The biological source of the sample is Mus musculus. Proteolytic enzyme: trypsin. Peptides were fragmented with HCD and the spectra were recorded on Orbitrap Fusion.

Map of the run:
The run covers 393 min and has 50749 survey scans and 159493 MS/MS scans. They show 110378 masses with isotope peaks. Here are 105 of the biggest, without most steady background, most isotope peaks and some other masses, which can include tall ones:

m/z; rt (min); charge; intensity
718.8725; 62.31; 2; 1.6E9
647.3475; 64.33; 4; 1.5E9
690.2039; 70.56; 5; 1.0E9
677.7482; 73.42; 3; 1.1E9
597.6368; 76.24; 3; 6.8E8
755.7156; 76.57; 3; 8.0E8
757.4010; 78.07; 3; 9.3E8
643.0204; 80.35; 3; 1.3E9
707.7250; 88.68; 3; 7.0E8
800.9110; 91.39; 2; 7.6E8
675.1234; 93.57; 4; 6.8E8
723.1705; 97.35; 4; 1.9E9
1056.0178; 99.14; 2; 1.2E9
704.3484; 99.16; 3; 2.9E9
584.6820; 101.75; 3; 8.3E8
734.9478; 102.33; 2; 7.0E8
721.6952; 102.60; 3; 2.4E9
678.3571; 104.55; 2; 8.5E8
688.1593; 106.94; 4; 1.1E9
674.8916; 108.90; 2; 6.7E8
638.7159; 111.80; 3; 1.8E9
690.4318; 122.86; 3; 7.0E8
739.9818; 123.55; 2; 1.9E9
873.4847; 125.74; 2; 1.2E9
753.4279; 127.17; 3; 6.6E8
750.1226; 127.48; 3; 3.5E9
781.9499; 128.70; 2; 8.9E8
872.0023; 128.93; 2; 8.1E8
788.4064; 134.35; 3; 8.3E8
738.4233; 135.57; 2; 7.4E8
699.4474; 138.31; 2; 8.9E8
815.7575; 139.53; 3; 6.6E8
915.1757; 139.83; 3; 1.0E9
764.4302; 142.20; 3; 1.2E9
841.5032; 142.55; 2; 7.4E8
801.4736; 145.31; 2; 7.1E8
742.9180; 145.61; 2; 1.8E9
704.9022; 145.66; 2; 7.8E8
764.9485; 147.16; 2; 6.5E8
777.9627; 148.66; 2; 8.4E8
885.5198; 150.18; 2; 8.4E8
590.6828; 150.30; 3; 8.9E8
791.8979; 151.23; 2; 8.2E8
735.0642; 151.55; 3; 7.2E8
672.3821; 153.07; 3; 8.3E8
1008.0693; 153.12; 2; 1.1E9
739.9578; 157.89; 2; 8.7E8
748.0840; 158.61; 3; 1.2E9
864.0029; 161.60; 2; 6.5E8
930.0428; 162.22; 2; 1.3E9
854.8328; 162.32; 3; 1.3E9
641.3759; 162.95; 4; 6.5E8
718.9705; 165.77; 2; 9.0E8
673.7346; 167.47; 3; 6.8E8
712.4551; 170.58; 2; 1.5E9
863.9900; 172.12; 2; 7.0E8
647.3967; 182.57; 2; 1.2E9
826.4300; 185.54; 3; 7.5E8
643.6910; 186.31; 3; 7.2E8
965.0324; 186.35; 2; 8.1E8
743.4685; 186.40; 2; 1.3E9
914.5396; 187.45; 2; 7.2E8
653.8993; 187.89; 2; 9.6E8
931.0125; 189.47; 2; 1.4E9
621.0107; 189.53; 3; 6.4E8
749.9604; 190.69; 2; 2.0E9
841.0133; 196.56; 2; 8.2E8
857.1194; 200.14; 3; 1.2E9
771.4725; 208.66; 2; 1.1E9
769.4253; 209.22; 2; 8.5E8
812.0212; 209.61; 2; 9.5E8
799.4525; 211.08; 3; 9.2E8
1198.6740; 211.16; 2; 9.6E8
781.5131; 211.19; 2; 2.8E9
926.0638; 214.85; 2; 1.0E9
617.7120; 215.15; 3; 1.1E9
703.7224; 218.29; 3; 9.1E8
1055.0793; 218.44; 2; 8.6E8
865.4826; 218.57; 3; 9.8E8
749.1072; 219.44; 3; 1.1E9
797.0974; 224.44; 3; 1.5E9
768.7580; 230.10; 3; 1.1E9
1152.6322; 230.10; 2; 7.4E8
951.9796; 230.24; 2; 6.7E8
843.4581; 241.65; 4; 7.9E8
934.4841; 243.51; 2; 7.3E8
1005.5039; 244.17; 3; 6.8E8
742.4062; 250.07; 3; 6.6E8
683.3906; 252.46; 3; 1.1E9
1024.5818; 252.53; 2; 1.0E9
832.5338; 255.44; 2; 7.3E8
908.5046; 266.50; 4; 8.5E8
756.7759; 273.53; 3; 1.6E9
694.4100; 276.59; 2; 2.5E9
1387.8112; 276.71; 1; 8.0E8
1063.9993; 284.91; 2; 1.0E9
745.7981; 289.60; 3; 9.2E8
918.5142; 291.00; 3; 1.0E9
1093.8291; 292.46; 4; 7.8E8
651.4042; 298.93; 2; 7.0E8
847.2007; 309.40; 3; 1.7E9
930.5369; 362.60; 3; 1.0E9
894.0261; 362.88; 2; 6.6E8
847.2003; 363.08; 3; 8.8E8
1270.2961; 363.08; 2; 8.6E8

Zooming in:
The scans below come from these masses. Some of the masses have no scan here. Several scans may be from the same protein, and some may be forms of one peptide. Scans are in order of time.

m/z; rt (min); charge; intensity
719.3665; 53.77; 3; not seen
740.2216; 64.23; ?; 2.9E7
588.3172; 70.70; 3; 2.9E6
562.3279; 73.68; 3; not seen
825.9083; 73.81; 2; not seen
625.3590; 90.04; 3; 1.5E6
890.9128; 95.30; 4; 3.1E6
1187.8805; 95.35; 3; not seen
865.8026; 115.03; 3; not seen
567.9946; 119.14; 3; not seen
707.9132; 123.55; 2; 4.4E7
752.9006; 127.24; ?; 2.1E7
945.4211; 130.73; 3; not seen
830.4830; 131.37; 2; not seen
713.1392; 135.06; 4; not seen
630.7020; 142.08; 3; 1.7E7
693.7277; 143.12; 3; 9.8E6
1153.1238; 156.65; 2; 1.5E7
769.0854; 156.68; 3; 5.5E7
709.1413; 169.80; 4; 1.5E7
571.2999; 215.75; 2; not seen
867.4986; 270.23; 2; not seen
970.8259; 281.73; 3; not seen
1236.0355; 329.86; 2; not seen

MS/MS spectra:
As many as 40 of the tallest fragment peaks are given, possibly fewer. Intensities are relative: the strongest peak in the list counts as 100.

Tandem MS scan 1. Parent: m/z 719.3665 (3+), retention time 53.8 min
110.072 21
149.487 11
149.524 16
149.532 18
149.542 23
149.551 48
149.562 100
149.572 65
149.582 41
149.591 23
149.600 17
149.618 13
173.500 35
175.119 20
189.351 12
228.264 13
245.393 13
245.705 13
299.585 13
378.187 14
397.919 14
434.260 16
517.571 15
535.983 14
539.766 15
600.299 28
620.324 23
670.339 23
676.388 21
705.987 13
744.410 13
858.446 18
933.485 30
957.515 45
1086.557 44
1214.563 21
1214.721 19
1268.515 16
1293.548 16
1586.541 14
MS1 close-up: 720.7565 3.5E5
Ion assignments: y1 175.119, y6 744.410, y7 858.446, y8 957.515, y9 1086.557, b1 434.260, b3 676.388, b5 933.485, b7(2+) 600.299, immonium H 110.072
ID: [+304.2071]-ELEEQHEVNEQLQAR 99%

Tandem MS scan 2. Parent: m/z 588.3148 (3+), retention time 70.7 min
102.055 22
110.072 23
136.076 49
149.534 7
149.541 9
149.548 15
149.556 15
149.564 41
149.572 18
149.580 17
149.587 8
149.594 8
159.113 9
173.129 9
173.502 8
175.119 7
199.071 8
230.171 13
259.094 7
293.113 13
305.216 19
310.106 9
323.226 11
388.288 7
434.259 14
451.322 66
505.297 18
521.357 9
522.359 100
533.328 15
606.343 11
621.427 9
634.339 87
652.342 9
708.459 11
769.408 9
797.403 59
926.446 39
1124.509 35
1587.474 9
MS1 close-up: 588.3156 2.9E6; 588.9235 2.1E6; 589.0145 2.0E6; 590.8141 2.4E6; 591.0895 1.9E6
Ion assignments: y1 451.322, y2 522.359, y3 621.427, y4 708.459, b1 434.259, b2 505.297, b3 634.339, b4 797.403, b5 926.446, b7-H2O 1124.509, a3 606.343, a4 769.408, internal EE 259.094, internal EY 293.113, immonium E 102.055, immonium Y 136.076, tag ion 305.216
ID: [+304.2071]-EAEYEESVAK[+304.2071] 99%

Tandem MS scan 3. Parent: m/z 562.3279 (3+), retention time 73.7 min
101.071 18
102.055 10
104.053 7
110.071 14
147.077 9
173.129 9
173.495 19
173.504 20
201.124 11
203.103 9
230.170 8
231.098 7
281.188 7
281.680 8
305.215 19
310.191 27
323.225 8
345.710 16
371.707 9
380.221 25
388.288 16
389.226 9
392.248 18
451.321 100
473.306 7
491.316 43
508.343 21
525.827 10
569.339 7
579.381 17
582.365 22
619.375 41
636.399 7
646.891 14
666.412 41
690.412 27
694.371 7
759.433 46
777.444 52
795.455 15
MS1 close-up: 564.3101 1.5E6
Ion assignments: y1 451.321, y2 579.381, y3 666.412, y4 795.455, b1 392.248, b2 491.316, b3 619.375, b4 690.412, b5 777.444, y2-NH3(2+) 281.680, y4-H2O(2+) 389.226, b2-H2O 473.306, b5-H2O 759.433, internal SL-CO 173.129, internal SL 201.124, immonium Q 101.071, immonium E 102.055, tag ion 305.215
ID: [+304.2071]-SVQASLESQK[+304.2071] 99%

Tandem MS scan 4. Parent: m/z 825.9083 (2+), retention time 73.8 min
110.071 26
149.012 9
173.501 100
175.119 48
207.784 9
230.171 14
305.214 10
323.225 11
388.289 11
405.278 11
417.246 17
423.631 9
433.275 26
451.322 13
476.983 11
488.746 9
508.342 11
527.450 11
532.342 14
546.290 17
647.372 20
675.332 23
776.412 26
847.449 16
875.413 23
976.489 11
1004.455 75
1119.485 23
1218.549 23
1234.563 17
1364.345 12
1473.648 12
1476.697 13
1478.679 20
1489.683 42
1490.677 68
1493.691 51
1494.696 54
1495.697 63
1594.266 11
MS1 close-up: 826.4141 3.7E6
Ion assignments: y1 175.119, y3 417.246, y4 546.290, y5 675.332, y7 875.413, y8 1004.455, y9 1119.485, y10 1218.549, b1 433.275, b2 532.342, b3 647.372, b4 776.412, b5 847.449, b6 976.489, b10 1476.697, a1 405.278, tag ion 305.214
ID: [+304.2071]-QVDEAEEEIER 99%

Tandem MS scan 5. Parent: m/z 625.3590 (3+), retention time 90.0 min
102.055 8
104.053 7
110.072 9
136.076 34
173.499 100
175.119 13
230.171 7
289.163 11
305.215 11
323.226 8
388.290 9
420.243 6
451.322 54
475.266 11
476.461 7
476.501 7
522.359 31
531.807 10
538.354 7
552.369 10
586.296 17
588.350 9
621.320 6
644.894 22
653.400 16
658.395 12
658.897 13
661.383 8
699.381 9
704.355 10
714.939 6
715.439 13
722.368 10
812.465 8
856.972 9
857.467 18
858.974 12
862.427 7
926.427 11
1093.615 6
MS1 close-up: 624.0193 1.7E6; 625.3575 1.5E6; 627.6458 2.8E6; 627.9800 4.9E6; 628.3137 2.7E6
Ion assignments: y1 175.119, y2 289.163, y5 586.296, y6 699.381, y7 812.465, b6(2+) 475.266, b7(2+) 531.807, b8(2+) 588.350, b9(2+) 644.894, immonium E 102.055, tag ion 305.215
ID: [+304.2071]-RAGVTC[+57.0215]IILPAENR 90%
Another precursor seems to contribute: [+304.2071]-DNSTM[+15.9949]GYMMAK[+304.2071] (3+), giving y1 451.322, y2 522.359, b3 621.320, y3 653.400, b4 722.368, b6 926.427

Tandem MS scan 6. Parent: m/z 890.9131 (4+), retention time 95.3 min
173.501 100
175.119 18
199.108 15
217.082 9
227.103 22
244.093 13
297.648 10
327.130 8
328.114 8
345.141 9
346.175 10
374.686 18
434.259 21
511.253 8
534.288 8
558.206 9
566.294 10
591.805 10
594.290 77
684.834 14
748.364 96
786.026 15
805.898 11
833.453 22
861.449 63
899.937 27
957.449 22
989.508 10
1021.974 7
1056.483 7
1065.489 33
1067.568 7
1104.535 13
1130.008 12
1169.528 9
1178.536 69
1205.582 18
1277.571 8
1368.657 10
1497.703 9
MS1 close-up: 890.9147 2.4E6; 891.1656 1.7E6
Ion assignments: y1 175.119, y6 1067.568, y6(2+) 534.288, y7(2+) 591.805, y9 1368.657, y9(2+) 684.834, y10 1497.703, y11(2+) 805.898, y13(2+) 899.937, y14(2+) 957.449, y15(2+) 1021.974, y16(2+) 1065.489, y17(2+) 1130.008, y18(2+) 1178.536, y18(3+) 786.026, b1 434.259, b2 594.290, b4 748.364, b5 861.449, b6 989.508, b7 1104.535, b8 1205.582, y16-H2O(2+) 1056.483, y18-H2O(2+) 1169.528, y20-H2O(2+) 1277.571, a2 566.294, a5 833.453, internal TP 199.108, internal DT 217.082, internal PE 227.103, internal QD 244.093, internal QDT-H2O 327.130, internal QDT 345.141, internal PGIQD 511.253, internal PESED 558.206
ID: [+304.2071]-EC[+57.0215]PGIQDTPESEDSTLEADDEK[+304.2071]SEDR 99%

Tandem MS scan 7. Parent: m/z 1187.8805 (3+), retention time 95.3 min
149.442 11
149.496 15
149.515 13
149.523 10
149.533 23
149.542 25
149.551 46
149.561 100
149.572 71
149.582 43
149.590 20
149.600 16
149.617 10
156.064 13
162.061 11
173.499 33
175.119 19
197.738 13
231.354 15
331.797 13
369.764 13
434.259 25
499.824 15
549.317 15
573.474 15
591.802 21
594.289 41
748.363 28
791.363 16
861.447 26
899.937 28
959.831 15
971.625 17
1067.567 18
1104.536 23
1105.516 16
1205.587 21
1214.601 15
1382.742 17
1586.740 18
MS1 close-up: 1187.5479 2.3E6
Ion assignments: y1 175.119, y6 1067.567, y7(2+) 591.802, y13(2+) 899.937, b1 434.259, b2 594.289, b4 748.363, b5 861.447, b7 1104.536, b8 1205.587
ID: [+304.2071]-EC[+57.0215]PGIQDTPESEDSTLEADDEK[+304.2071]SEDR with an M+1 precursor 90%

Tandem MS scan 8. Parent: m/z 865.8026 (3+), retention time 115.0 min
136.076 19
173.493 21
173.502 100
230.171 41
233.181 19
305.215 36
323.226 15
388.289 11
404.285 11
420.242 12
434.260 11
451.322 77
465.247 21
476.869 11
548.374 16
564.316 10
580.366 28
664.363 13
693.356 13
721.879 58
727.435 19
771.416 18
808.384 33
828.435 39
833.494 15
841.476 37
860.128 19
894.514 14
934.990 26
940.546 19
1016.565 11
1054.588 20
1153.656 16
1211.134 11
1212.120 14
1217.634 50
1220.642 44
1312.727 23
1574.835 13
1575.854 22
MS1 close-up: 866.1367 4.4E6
Ion assignments: y1 451.322, y2 580.366, y3 727.435, y4 841.476, y5 940.546, y6 1054.588, y7 1153.656, y10(2+) 894.514, b1 465.247, b2 564.316, b3 693.356, b4 808.384, b6(2+) 664.363, b7(2+) 721.879, b8(2+) 771.416, b9(2+) 828.435, b11(2+) 934.990, precursor-NH3(3+) 860.128, tag ion 305.215
ID: [+304.2071]-C[+57.0215]VEDSK[+304.2071]DVNVNFEK[+304.2071] 99%

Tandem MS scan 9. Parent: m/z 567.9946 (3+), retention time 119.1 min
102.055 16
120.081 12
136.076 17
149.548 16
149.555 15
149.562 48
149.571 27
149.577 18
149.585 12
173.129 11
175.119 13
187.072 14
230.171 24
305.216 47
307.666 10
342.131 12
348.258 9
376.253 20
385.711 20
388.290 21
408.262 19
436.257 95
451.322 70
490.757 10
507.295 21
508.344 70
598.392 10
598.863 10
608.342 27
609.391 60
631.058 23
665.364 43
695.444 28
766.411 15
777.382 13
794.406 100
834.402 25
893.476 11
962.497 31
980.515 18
Ion assignments: y1 451.322, y2 508.344, y3 609.391, b1 376.253, b2 507.295, b3 608.342, b4 665.364, b5 794.406, b6 893.476, b7 980.515, b7-H2O 962.497, a1 348.258, a5 766.411, internal GE 187.072, immonium E 102.055, tag ion 305.216
ID: [+304.2071]-AMTGEVSLTGK[+304.2071] 99%

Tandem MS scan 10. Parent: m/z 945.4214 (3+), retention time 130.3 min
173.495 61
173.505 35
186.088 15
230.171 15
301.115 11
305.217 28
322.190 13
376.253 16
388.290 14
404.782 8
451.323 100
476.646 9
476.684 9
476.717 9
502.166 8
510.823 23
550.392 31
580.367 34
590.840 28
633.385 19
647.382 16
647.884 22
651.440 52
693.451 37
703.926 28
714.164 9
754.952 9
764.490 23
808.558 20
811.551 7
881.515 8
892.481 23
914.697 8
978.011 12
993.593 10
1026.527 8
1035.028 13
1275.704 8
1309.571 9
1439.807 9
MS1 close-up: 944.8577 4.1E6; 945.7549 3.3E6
Ion assignments: nothing assigned
ID: no reliable match

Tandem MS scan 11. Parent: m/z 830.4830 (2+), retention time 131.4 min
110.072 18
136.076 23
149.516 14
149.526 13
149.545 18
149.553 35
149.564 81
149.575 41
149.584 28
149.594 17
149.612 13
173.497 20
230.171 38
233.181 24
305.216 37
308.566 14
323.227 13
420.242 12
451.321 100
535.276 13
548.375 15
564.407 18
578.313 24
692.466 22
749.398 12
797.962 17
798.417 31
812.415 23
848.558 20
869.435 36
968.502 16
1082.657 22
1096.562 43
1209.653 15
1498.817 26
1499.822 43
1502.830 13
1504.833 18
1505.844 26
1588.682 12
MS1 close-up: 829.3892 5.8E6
Ion assignments: y1 451.321, y2 564.407, y3 692.466, y5 848.558, y7 1082.657, b3 578.313, b5 812.415, b6 869.435, b7 968.502, b8 1096.562, b9 1209.653, tag ion 305.216
ID: [+304.2071]-GTDSFGVQIK[+304.2071] 99%

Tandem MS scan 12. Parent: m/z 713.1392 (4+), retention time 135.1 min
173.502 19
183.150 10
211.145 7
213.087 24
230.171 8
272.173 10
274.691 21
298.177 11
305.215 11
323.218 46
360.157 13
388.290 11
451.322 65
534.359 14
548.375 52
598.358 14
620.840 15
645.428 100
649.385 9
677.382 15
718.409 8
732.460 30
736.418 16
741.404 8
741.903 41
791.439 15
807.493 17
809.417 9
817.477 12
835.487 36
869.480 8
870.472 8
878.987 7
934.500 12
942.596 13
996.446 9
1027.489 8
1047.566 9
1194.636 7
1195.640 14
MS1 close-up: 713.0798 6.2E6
Ion assignments: y1 451.322, y2 598.358, y5 869.480, b6(2+) 620.840, b7(2+) 677.382, b8(2+) 741.903, b9(2+) 791.439, b11(2+) 870.472, b12(2+) 934.500, y2-CH4SO 534.359, tag ion 305.215
ID: [+304.2071]-EDK[+304.2071]DGSLEVTGQLGDVM[+15.9949]K[+304.2071] 99%

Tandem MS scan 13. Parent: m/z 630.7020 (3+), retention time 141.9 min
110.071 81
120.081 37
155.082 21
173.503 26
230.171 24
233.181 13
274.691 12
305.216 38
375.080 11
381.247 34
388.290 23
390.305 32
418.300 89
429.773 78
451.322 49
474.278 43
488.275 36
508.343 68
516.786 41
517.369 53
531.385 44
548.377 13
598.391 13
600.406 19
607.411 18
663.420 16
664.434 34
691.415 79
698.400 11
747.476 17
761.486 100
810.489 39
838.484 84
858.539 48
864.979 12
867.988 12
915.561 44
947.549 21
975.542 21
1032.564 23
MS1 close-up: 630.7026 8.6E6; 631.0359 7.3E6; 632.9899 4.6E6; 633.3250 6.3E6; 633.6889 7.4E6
Ion assignments: y1 451.322, y2 508.343, y3 607.411, y4 664.434, y5 761.486, y5(2+) 381.247, y6 858.539, y6(2+) 429.773, y7 915.561, b1 418.300, b2 531.385, b3 691.415, b4 838.484, b5 975.542, b5(2+) 488.275, b6 1032.564, b6(2+) 516.786, a1 390.305, a3 663.420, a4 810.489, a5 947.549, internal GP 155.082, immonium H 110.071, immonium F 120.081, tag ion 305.216
ID: [+304.2071]-ILC[+57.0215]FHGPPGVGK[+304.2071] 99%

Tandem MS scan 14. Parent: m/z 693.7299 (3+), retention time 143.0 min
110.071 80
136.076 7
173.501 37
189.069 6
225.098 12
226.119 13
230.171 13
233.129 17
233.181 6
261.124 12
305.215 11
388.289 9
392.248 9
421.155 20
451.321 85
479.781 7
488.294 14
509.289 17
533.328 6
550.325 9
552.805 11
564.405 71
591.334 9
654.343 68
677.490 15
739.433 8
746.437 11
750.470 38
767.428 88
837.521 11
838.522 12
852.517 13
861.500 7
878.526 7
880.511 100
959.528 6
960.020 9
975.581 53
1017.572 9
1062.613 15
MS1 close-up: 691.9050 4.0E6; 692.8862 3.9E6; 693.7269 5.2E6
Ion assignments: y1 451.321, y2 564.405, y4 750.470, y5 878.526, y6 975.581, y6(2+) 488.294, y7 1062.613, b1 392.248, b3 654.343, b4 767.428, b5 880.511, b6 1017.572, b6(2+) 509.289, b7(2+) 552.805, y5-NH3 861.500, y6-NH3(2+) 479.781, y8-H2O(2+) 591.334, a4 739.433, a5 852.517, internal HS 225.098, internal PQ 226.119, immonium H 110.071, tag ion 305.215
ID: [+304.2071]-SFDLIHSPQGELK[+304.2071] 99%

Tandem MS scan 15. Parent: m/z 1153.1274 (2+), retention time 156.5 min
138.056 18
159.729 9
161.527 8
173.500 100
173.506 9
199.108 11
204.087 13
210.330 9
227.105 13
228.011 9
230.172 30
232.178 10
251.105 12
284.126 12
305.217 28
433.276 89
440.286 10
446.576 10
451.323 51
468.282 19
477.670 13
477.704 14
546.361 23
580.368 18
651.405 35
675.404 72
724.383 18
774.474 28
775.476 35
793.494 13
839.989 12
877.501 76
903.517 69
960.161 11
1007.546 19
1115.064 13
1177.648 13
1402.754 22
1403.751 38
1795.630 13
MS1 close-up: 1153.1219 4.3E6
Ion assignments: y1 451.323, y2 580.368, y3 651.405, y5 877.501, y10 1402.754, b1 433.276, b2 546.361, b3 675.404, b4 774.474, b5 903.517, internal EP-CO 199.108, internal EP 227.105, internal PEG 284.126, tag ion 305.217
ID: [+304.2071]-QLEVEPEGLEPEAEK[+304.2071] 99%

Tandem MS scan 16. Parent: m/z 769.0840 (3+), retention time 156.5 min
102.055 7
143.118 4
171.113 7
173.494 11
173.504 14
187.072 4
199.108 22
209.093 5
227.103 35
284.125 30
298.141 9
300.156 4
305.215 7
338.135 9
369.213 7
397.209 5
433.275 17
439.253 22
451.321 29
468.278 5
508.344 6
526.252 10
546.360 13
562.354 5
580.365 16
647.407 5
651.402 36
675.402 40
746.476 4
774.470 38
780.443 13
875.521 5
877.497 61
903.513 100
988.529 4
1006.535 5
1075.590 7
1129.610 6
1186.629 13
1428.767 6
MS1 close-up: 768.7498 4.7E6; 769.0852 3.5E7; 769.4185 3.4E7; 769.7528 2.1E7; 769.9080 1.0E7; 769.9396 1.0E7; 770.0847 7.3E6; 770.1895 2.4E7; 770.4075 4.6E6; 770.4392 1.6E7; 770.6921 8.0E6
The same neutral mass as scan 15, at another charge and at about the same time. Recurring here: that scan's b2, b3, b4, b5, y1, y2, y3 and y5.
Ion assignments: y1 451.321, y2 580.365, y3 651.402, y4 780.443, y5 877.497, y5(2+) 439.253, y6 1006.535, b1 433.275, b2 546.360, b3 675.402, b4 774.470, b5 903.513, b7 1129.610, b8 1186.629, b10 1428.767, y2-H2O 562.354, y6-H2O 988.529, a3 647.407, a4 746.476, a5 875.521, internal GL-CO 143.118, internal GL 171.113, internal EG 187.072, internal EP-CO 199.108, internal EP-H2O 209.093, internal EP 227.103, internal PEG 284.125, internal PEA 298.141, internal EGL 300.156, internal PEGL 397.209, internal PEGLE 526.252, immonium E 102.055, tag ion 305.215
ID: [+304.2071]-QLEVEPEGLEPEAEK[+304.2071] 99%

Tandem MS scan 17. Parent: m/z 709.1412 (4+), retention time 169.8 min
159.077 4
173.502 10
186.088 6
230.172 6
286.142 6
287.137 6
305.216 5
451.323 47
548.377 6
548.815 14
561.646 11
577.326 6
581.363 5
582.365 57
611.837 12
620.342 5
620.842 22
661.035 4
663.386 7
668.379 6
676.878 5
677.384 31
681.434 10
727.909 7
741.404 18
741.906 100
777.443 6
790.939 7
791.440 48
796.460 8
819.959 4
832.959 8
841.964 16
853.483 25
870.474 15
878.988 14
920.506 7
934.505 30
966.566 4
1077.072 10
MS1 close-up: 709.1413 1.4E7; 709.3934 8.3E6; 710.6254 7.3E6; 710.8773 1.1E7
Relative to scan 12, the neutral mass is about 15.99 Da lighter. Recurring here: scan 12's b6(2+), b7(2+), b8(2+), b9(2+), b11(2+), b12(2+) and y1. Moved by the same mass: that scan's y2 to 582.365, y5 to 853.483.
Ion assignments: y1 451.323, y2 582.365, y3 681.434, y4 796.460, y5 853.483, y6 966.566, b4(2+) 548.815, b5(2+) 577.326, b6(2+) 620.842, b7(2+) 677.384, b8(2+) 741.906, b9(2+) 791.440, b10(2+) 841.964, b11(2+) 870.474, b12(2+) 934.505, b15(2+) 1077.072, b6-H2O(2+) 611.837, b7-H2O(2+) 668.379, b10-H2O(2+) 832.959, internal TG 159.077, internal GQ 186.088, internal LGD 286.142, internal TGQ 287.137, tag ion 305.216
ID: [+304.2071]-EDK[+304.2071]DGSLEVTGQLGDVMK[+304.2071] 99%

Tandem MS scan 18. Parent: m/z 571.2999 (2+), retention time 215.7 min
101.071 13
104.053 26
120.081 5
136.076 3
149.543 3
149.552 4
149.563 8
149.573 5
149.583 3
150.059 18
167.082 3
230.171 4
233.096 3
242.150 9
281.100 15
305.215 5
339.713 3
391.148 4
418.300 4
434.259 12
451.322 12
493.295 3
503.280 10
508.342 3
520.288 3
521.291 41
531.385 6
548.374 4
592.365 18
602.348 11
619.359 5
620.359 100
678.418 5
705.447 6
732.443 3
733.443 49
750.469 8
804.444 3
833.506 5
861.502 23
Ion assignments: y1 150.059, y2 281.100, b1 434.259, b2 521.291, b3 620.359, b4 733.443, b5 861.502, y3-H2O 391.148, b2-H2O 503.280, b3-H2O 602.348, a2 493.295, a3 592.365, a4 705.447, a5 833.506, internal LQ 242.150, immonium Q 101.071, immonium M 104.053, tag ion 305.215
ID: [+304.2071]-ESVLQMM 99%

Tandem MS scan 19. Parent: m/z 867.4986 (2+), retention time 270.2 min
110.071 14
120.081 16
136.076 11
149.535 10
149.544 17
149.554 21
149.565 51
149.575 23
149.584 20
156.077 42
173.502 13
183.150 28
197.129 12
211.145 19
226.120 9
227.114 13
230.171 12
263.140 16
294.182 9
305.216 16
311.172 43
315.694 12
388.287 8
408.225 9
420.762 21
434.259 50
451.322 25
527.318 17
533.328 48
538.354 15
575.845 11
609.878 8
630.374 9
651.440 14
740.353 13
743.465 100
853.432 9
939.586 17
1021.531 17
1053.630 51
Ion assignments: y1 156.077, y2 227.114, b1 434.259, b2 533.328, b4 743.465, b6 939.586, b7 1053.630, internal PVN 311.172, internal PVNP 408.225, immonium H 110.071, tag ion 305.216
ID: [+304.2071]-EVPLPVNPILMAH 99%

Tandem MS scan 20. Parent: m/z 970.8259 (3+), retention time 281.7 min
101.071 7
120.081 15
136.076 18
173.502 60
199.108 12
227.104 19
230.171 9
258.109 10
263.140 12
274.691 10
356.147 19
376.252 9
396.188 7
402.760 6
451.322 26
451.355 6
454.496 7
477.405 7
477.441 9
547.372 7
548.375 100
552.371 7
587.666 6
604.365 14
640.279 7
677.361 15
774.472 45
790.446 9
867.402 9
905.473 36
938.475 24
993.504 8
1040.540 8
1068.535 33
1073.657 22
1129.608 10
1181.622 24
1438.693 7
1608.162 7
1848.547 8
Ion assignments: y1 451.322, y2 548.375, y2(2+) 274.691, y4 774.472, y7 1129.608, b1 376.252, b3 677.361, b4 790.446, b5 905.473, b6 1068.535, b7 1181.622, a6 1040.540, internal PE-CO 199.108, internal PE 227.104, internal QE 258.109, internal PEE 356.147, immonium Q 101.071, immonium Y 136.076
ID: [+304.2071]-AWDIDYLQEIDDPEEPEPK[+304.2071] 99%

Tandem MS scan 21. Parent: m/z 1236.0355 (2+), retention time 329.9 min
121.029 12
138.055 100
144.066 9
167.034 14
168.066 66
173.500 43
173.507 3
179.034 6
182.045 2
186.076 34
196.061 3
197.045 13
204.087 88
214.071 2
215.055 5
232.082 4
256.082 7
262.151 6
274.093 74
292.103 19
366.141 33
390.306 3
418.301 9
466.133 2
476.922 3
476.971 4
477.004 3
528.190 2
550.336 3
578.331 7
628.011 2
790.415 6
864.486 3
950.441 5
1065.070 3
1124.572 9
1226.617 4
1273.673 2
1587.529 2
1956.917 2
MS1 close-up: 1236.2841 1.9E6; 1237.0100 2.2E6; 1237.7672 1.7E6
Ion assignments: nothing assigned
ID: not identified

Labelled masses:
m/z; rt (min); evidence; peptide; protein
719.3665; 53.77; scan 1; [+304.2071]-ELEEQHEVNEQLQAR; Cgn
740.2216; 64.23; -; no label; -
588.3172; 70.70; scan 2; [+304.2071]-EAEYEESVAK[+304.2071]; Wdr3
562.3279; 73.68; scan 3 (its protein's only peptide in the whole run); [+304.2071]-SVQASLESQK[+304.2071]; Tnfaip3 (rests on one peptide)
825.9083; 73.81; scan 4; [+304.2071]-QVDEAEEEIER; Cgn
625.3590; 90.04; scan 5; [+304.2071]-RAGVTC[+57.0215]IILPAENR; Lonp1
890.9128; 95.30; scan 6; [+304.2071]-EC[+57.0215]PGIQDTPESEDSTLEADDEK[+304.2071]SEDR; Wdr3
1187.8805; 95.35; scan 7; [+304.2071]-EC[+57.0215]PGIQDTPESEDSTLEADDEK[+304.2071]SEDR with an M+1 precursor; Wdr3
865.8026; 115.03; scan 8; [+304.2071]-C[+57.0215]VEDSK[+304.2071]DVNVNFEK[+304.2071]; Ptges3
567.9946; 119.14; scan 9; [+304.2071]-AMTGEVSLTGK[+304.2071]; Lonp1
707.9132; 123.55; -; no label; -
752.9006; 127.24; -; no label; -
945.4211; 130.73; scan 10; no label; -
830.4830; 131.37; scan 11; [+304.2071]-GTDSFGVQIK[+304.2071]; Cgn
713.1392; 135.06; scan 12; [+304.2071]-EDK[+304.2071]DGSLEVTGQLGDVM[+15.9949]K[+304.2071]; Lonp1
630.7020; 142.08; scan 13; [+304.2071]-ILC[+57.0215]FHGPPGVGK[+304.2071]; Lonp1
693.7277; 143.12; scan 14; [+304.2071]-SFDLIHSPQGELK[+304.2071]; Wdr3
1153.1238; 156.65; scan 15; [+304.2071]-QLEVEPEGLEPEAEK[+304.2071]; Lonp1
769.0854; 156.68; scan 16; [+304.2071]-QLEVEPEGLEPEAEK[+304.2071]; Lonp1
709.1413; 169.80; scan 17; [+304.2071]-EDK[+304.2071]DGSLEVTGQLGDVMK[+304.2071]; Lonp1
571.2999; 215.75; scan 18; [+304.2071]-ESVLQMM; Lonp1
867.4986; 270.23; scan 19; [+304.2071]-EVPLPVNPILMAH; Wdr3
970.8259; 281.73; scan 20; [+304.2071]-AWDIDYLQEIDDPEEPEPK[+304.2071]; Wdr3
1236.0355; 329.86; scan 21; no label; -

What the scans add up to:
- Scans 1, 4 and 11: 3 peptides of Cingulin (Cgn, P59242). These scans cover residues 68-77, 1101-1111 and 1122-1136 of its 1191 residues.
- Scans 2, 6, 7, 14, 19 and 20: 5 peptides of WD repeat-containing protein 3 (Wdr3, Q8BHB4). These scans cover residues 217-235, 239-264, 366-378, 719-728 and 786-798 of its 942 residues.
- Scans 5, 9, 12, 13, 15, 16, 17 and 18: 6 peptides of Lon protease homolog, mitochondrial (Lonp1, Q8CGK3). These scans cover residues 207-221, 301-307, 507-518, 783-800, 867-877 and 893-906 of its 949 residues.